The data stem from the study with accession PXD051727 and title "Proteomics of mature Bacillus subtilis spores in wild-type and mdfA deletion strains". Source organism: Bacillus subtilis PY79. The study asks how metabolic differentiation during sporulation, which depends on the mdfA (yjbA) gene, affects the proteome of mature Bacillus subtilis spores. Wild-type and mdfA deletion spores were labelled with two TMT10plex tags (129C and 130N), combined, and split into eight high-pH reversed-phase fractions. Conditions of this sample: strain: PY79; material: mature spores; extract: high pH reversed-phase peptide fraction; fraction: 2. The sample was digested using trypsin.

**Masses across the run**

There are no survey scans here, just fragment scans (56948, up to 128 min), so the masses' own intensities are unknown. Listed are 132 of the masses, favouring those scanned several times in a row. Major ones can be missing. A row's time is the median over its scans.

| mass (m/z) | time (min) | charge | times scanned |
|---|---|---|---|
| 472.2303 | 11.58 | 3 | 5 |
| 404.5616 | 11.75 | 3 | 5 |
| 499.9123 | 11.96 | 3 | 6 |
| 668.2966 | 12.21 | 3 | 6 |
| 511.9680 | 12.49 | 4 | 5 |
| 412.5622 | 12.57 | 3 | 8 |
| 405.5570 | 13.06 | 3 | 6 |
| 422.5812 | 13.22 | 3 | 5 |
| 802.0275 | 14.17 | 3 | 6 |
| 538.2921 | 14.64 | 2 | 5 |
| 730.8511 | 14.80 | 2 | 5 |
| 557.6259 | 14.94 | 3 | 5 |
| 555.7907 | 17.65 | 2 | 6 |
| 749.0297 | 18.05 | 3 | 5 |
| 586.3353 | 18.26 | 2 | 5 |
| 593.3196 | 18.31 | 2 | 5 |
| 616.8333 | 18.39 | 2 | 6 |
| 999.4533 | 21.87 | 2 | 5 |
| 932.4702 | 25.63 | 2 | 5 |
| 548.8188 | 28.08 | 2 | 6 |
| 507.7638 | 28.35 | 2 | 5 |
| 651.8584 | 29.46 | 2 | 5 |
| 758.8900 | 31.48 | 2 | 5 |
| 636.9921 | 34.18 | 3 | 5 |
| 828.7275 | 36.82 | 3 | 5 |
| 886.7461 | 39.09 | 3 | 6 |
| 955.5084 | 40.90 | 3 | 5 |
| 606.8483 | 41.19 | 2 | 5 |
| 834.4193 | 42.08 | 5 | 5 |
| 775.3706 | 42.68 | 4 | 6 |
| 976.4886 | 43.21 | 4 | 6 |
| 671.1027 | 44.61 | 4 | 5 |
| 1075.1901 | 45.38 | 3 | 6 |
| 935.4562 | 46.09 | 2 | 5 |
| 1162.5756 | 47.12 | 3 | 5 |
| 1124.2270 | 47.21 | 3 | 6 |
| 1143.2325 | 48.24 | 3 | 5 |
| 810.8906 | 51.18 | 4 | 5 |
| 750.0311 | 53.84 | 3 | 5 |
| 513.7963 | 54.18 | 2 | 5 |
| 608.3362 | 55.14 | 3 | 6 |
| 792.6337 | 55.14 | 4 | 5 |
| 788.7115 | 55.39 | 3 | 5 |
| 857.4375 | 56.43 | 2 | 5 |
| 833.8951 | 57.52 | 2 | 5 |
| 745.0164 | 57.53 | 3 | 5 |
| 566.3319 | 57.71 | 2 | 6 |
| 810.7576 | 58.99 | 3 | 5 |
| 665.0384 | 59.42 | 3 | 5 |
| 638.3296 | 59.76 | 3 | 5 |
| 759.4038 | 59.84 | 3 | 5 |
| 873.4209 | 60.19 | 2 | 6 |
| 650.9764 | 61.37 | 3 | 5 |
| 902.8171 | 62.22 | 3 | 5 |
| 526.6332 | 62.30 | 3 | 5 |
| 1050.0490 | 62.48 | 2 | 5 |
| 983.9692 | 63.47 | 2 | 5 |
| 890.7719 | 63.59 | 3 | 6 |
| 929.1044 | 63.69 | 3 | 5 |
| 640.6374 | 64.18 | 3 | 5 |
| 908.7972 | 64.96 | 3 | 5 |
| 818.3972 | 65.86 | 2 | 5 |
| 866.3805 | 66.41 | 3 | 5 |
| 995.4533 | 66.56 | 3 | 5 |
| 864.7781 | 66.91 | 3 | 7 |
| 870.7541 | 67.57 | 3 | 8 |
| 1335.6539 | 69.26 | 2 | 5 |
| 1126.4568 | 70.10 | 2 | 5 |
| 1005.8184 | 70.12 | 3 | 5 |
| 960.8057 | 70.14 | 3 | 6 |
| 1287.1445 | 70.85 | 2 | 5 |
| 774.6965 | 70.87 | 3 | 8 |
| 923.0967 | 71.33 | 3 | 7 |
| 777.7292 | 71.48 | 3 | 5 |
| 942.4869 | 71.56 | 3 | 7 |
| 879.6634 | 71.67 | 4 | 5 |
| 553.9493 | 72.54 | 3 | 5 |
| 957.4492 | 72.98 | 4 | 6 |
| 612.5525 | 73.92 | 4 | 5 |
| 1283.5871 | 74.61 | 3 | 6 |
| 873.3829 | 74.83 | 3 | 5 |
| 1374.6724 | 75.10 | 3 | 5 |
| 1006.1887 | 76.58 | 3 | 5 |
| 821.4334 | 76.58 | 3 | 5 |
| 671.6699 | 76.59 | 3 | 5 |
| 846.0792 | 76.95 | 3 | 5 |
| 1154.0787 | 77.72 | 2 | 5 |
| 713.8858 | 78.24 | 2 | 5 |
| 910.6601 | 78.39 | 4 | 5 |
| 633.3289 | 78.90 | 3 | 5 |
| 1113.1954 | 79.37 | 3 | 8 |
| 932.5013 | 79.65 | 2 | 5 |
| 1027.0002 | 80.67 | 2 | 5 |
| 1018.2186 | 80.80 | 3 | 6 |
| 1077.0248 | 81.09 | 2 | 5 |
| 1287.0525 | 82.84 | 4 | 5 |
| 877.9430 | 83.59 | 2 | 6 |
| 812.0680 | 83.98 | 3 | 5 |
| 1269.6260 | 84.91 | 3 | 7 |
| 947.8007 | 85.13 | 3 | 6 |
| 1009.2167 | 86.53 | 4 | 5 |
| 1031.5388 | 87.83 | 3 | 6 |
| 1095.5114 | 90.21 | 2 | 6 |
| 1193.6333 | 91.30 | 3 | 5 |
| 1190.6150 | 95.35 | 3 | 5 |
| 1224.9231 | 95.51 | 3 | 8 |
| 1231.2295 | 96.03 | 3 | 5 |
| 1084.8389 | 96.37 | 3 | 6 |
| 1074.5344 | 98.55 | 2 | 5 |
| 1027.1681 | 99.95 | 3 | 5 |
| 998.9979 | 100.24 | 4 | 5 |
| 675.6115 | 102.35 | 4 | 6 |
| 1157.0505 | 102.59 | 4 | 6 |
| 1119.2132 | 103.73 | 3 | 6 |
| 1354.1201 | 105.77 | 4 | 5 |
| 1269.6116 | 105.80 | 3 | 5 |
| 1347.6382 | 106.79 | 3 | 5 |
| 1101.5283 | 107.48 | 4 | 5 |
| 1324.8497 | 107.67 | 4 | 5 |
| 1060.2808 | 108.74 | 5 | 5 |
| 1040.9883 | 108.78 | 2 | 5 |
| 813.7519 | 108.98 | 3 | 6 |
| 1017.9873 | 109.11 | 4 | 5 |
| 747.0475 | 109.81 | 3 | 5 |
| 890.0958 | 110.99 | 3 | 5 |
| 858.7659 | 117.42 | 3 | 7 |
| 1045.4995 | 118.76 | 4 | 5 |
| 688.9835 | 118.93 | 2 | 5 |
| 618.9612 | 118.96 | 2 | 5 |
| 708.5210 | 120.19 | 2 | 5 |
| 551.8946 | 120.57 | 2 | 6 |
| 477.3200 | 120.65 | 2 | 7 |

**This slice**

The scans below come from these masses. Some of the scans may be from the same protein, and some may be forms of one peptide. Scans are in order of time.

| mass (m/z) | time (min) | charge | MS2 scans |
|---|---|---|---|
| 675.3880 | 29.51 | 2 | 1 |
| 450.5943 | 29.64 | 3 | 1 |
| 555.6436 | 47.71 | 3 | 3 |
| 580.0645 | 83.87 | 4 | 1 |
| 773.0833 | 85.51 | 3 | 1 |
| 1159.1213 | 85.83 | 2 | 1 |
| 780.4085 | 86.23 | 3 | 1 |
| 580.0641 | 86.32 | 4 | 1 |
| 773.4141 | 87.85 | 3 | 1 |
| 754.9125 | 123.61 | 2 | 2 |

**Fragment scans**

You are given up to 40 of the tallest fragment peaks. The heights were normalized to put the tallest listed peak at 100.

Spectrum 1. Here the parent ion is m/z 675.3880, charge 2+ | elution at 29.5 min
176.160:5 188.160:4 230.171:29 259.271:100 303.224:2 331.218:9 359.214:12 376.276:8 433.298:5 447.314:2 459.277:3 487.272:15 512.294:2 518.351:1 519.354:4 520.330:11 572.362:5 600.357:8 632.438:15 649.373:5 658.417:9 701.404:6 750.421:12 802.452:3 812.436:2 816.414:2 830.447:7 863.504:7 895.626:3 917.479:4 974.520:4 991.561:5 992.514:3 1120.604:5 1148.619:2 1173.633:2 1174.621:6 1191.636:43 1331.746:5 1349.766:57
Interpreted peaks: 230.171 intact tag, 331.218 a1, 359.214 b1, 376.276 y1, 433.298 y2, 459.277 a2, 487.272 b2, 520.330 y3, 572.362 a3, 600.357 b3, 649.373 y4, 701.404 b4, 750.421 y5, 802.452 a5, 812.436 b5-18, 830.447 b5, 863.504 y6, 917.479 b6, 991.561 y7, 1349.766 p
Assignment: [+229.1629]-EQLTESGK[+229.1629]
Chance of being right: 0.99
Alternative assignments: none
Protein: RNA polymerase sigma factor SigA (sigA, P06224)

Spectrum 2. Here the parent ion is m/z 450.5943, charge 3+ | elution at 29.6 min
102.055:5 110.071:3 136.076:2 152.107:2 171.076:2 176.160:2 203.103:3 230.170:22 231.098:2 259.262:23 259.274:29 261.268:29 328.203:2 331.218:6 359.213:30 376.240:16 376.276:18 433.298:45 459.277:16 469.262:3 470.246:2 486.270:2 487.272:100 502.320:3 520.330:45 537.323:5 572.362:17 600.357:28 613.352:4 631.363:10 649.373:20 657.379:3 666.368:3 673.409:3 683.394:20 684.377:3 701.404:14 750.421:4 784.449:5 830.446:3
The same neutral mass as scan 1, in a different charge state and at about the same time. Shared peaks include scan 1's b3, b4, b5, y1, y2, y3, y4 and y5.
Interpreted peaks: 102.055 E immonium, 203.103 internal TE-28, 230.170 intact tag, 231.098 internal TE, 331.218 a1, 359.213 b1, 376.276 y1, 433.298 y2, 459.277 a2, 469.262 b2-18, 470.246 b2-17, 487.272 b2, 502.320 y3-18, 520.330 y3, 572.362 a3, 600.357 b3, 631.363 y4-18, 649.373 y4, 673.409 a4, 683.394 b4-18, 684.377 b4-17, 701.404 b4, 750.421 y5, 830.446 b5
Assignment: [+229.1629]-EQLTESGK[+229.1629]
Chance of being right: 0.99
Alternative assignments: none
Protein: RNA polymerase sigma factor SigA (sigA, P06224)

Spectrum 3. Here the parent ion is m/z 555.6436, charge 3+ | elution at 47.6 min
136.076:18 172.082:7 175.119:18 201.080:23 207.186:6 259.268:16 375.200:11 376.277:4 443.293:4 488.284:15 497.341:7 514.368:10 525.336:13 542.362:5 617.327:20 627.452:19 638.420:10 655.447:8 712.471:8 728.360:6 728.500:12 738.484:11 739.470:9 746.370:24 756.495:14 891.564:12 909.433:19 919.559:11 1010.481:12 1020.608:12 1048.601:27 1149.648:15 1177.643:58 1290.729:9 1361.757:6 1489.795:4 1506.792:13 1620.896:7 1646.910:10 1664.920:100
Interpreted peaks: 136.076 Y immonium, 175.119 y1, 375.200 y3, 443.293 b2, 488.284 y4, 514.368 a3, 525.336 b3-17, 542.362 b3, 617.327 y5, 627.452 a4, 638.420 b4-17, 655.447 b4, 728.360 y6-18, 728.500 a5, 738.484 b5-18, 739.470 b5-17, 746.370 y6, 756.495 b5, 891.564 a6, 909.433 y7, 919.559 b6, 1010.481 y8, 1020.608 a7, 1048.601 b7, 1149.648 a8, 1177.643 b8, 1290.729 b9, 1361.757 b10, 1664.920 p
Assignment: [+229.1629]-RGVLTYEEIAER
Chance of being right: 0.99
Alternative assignments: none
Protein: RNA polymerase sigma factor SigA (sigA, P06224)

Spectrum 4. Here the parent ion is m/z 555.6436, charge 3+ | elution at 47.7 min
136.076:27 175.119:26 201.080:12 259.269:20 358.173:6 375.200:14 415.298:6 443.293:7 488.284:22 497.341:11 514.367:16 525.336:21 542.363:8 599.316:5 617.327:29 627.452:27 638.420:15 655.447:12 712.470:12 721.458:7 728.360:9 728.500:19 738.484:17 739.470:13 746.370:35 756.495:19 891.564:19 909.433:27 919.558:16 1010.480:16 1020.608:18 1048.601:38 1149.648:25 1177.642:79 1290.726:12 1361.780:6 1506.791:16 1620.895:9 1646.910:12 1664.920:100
Same precursor as scan 3 and at about the same time. Recurring here: scan 3's b9, y1, y3, y4, y5, y6, y7 and y8.
Interpreted peaks: 136.076 Y immonium, 175.119 y1, 358.173 y3-17, 375.200 y3, 415.298 a2, 443.293 b2, 488.284 y4, 514.367 a3, 525.336 b3-17, 542.363 b3, 599.316 y5-18, 617.327 y5, 627.452 a4, 638.420 b4-17, 655.447 b4, 728.360 y6-18, 728.500 a5, 738.484 b5-18, 739.470 b5-17, 746.370 y6, 756.495 b5, 891.564 a6, 909.433 y7, 919.558 b6, 1010.480 y8, 1020.608 a7, 1048.601 b7, 1149.648 a8, 1177.642 b8, 1290.726 b9, 1664.920 p
Assignment: [+229.1629]-RGVLTYEEIAER
Chance of being right: 0.99
Alternative assignments: none
Protein: RNA polymerase sigma factor SigA (sigA, P06224)

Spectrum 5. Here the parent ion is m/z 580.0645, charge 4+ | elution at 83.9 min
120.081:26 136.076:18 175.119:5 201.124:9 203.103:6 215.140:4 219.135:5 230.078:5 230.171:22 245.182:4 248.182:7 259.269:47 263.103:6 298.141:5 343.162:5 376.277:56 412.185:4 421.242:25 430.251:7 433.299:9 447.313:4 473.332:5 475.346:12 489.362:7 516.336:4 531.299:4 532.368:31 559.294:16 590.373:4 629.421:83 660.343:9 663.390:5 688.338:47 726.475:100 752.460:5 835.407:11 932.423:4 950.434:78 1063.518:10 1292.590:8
Interpreted peaks: 120.081 F immonium, 201.124 internal LS, 230.078 internal ND, 230.171 intact tag, 263.103 internal FD, 343.162 internal DLN, 376.277 y1, 430.251 b2, 475.346 y2, 531.299 a3, 532.368 y3, 559.294 b3, 629.421 y4, 660.343 a4, 688.338 b4, 726.475 y5, 835.407 b5, 932.423 b6-18, 950.434 b6, 1063.518 b7, 1292.590 b9
Assignment: [+229.1629]-AEEEFDLNDLSVPPGVK[+229.1629]
Chance of being right: 0.99
Alternative assignments: none
Protein: RNA polymerase sigma factor SigA (sigA, P06224)

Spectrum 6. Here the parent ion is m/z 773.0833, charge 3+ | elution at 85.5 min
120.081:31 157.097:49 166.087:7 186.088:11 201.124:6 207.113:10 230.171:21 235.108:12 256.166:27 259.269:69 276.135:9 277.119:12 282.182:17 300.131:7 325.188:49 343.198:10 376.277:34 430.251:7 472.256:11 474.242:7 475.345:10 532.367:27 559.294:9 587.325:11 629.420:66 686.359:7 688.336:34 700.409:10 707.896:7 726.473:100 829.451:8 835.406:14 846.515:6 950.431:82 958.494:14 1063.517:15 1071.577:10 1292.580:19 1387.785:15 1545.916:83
Same neutral mass as scan 5, at another charge, but 2 min later. The peaks in common include scan 5's b6, b7, b9, y1, y2, y3, y4 and y5.
Interpreted peaks: 120.081 F immonium, 157.097 internal GV, 201.124 internal LS, 230.171 intact tag, 277.119 internal EF, 376.277 y1, 430.251 b2, 475.345 y2, 532.367 y3, 559.294 b3, 629.420 y4, 688.336 b4, 726.473 y5, 835.406 b5, 950.431 b6, 1063.517 b7, 1292.580 b9
Assignment: [+229.1629]-AEEEFDLNDLSVPPGVK[+229.1629]
Chance of being right: 0.99
Alternative assignments: none
Protein: RNA polymerase sigma factor SigA (sigA, P06224)

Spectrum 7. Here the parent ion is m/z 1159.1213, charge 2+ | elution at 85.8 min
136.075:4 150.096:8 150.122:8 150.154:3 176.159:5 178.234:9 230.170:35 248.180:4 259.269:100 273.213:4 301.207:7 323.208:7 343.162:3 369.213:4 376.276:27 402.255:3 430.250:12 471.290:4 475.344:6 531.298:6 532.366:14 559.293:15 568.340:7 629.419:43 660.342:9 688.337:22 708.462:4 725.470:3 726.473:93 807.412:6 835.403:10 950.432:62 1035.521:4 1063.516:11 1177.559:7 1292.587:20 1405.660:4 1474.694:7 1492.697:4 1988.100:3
The same neutral mass as scan 6, in a different charge state and at about the same time. The peaks in common include scan 6's b6, b7, b9, y1, y2, y3, y4 and y5.
Interpreted peaks: 230.170 intact tag, 273.213 a1, 301.207 b1, 343.162 internal DLN, 376.276 y1, 402.255 a2, 430.250 b2, 475.344 y2, 531.298 a3, 532.366 y3, 559.293 b3, 629.419 y4, 660.342 a4, 688.337 b4, 726.473 y5, 807.412 a5, 835.403 b5, 950.432 b6, 1035.521 a7, 1063.516 b7, 1177.559 b8, 1292.587 b9, 1405.660 b10, 1474.694 b11-18, 1492.697 b11
Assignment: [+229.1629]-AEEEFDLNDLSVPPGVK[+229.1629]
Chance of being right: 0.99
Alternative assignments: none
Protein: RNA polymerase sigma factor SigA (sigA, P06224)

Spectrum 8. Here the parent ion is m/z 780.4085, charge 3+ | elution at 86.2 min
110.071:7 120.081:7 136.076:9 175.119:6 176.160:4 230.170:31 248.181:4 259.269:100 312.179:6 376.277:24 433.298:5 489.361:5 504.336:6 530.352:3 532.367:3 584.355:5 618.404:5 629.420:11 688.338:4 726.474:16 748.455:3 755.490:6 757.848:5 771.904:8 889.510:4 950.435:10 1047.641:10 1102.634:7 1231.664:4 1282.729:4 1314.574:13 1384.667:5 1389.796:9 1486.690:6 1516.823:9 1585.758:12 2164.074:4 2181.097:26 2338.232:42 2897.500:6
Interpreted peaks: 120.081 F immonium, 230.170 intact tag, 376.277 y1, 532.367 y3, 629.420 y4, 688.338 b4, 726.474 y5, 950.435 b6, 1314.574 b9, 1389.796 y11
Assignment: [+229.1629]-AEEEFDLNDLSVPPGVK[+229.1629] with a sodium ion in place of a proton (+21.982 Da) (unlocalised)
Chance of being right: 0.40
Alternative assignments: something else, probability 0.60
Protein: RNA polymerase sigma factor SigA (sigA, P06224), if the peptide is right

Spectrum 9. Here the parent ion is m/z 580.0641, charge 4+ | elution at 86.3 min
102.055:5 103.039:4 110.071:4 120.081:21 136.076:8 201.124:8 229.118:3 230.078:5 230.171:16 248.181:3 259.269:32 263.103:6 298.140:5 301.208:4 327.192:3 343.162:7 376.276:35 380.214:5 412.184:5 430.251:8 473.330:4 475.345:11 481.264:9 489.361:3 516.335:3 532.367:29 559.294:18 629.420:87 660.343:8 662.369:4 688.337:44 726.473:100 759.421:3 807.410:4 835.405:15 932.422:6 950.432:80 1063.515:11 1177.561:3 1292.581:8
Same neutral mass as scan 7, at another charge and at about the same time. Recurring here: scan 7's b7, b8, b9, y1, y2, y3, y4 and y5.
Interpreted peaks: 102.055 E immonium, 120.081 F immonium, 201.124 internal LS, 229.118 internal DL, 230.078 internal ND, 230.171 intact tag, 263.103 internal FD, 301.208 b1, 343.162 internal DLN, 376.276 y1, 430.251 b2, 475.345 y2, 532.367 y3, 559.294 b3, 629.420 y4, 660.343 a4, 688.337 b4, 726.473 y5, 807.410 a5, 835.405 b5, 932.422 b6-18, 950.432 b6, 1063.515 b7, 1177.561 b8, 1292.581 b9
Assignment: [+229.1629]-AEEEFDLNDLSVPPGVK[+229.1629]
Chance of being right: 0.99
Alternative assignments: none
Protein: RNA polymerase sigma factor SigA (sigA, P06224)

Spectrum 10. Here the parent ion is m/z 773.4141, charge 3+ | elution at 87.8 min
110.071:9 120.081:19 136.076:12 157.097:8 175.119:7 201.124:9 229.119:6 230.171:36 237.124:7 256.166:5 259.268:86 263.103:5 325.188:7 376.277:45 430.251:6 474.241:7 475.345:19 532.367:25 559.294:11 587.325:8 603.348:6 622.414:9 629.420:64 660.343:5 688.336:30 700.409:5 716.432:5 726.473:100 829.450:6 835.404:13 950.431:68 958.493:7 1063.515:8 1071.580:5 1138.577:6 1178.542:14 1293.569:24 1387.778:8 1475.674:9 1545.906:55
Against scan 5, this peptide measures about 0.99 Da heavier. The peaks in common include scan 5's b5, b6, b7, y1, y2, y3, y4 and y5. Shifted by that mass: that scan's b9 to 1293.569.
Interpreted peaks: 120.081 F immonium, 157.097 internal GV, 201.124 internal LS, 229.119 internal DL, 230.171 intact tag, 263.103 internal FD, 376.277 y1, 430.251 b2, 475.345 y2, 532.367 y3, 559.294 b3, 629.420 y4, 660.343 a4, 688.336 b4, 726.473 y5, 835.404 b5, 950.431 b6, 1063.515 b7, 1178.542 b8, 1293.569 b9, 1475.674 b11-18
Assignment: [+229.1629]-AEEEFDLN[+0.9840]DLSVPPGVK[+229.1629]
Chance of being right: 0.99
Alternative assignments: none
Protein: RNA polymerase sigma factor SigA (sigA, P06224)

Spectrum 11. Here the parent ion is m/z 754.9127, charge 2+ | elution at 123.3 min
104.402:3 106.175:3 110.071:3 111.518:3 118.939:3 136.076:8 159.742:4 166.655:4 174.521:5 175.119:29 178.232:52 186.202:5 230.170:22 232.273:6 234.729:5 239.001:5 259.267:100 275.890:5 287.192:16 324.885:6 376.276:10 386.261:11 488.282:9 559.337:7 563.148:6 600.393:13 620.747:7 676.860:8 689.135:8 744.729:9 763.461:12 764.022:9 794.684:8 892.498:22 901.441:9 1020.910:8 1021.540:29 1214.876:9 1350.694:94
Relative to scan 3, this peptide measures about 156.10 Da lighter. The peaks in common include that scan's y1 and y4. Moved by the same mass: that scan's b2 to 287.192 (b1 here), b3 to 386.261 (b2 here), b5 to 600.393 (b4 here), b6 to 763.461 (b5 here), b7 to 892.498 (b6 here).
Interpreted peaks: 136.076 Y immonium, 175.119 y1, 230.170 intact tag, 287.192 b1, 386.261 b2, 488.282 y4, 600.393 b4, 763.461 b5, 892.498 b6, 1021.540 b7
Assignment: [+229.1629]-GVLTYEEIAER
Chance of being right: 0.99
Alternative assignments: none
Protein: RNA polymerase sigma factor SigA (sigA, P06224)

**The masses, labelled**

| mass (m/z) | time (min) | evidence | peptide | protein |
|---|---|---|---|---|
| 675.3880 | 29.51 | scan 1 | [+229.1629]-EQLTESGK[+229.1629] | sigA |
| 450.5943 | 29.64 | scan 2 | [+229.1629]-EQLTESGK[+229.1629] | sigA |
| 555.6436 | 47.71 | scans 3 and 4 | [+229.1629]-RGVLTYEEIAER | sigA |
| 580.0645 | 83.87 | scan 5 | [+229.1629]-AEEEFDLNDLSVPPGVK[+229.1629] | sigA |
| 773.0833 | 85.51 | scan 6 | [+229.1629]-AEEEFDLNDLSVPPGVK[+229.1629] | sigA |
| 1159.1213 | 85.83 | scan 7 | [+229.1629]-AEEEFDLNDLSVPPGVK[+229.1629] | sigA |
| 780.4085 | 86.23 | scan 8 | [+229.1629]-AEEEFDLNDLSVPPGVK[+229.1629] with a sodium ion in place of a proton (+21.982 Da) (unlocalised) (only a guess) | sigA, if the peptide is right |
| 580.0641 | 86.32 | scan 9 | [+229.1629]-AEEEFDLNDLSVPPGVK[+229.1629] | sigA |
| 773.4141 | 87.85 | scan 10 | [+229.1629]-AEEEFDLN[+0.9840]DLSVPPGVK[+229.1629] | sigA |
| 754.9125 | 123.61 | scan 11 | [+229.1629]-GVLTYEEIAER | sigA |

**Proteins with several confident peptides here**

- Scans 1, 2, 3, 4, 5, 6, 7, 9, 10 and 11: 4 peptides of RNA polymerase sigma factor SigA (sigA, P06224). These scans cover residues 18-25, 27-38 and 81-97 of its 371 residues. Scan 8 may belong here too.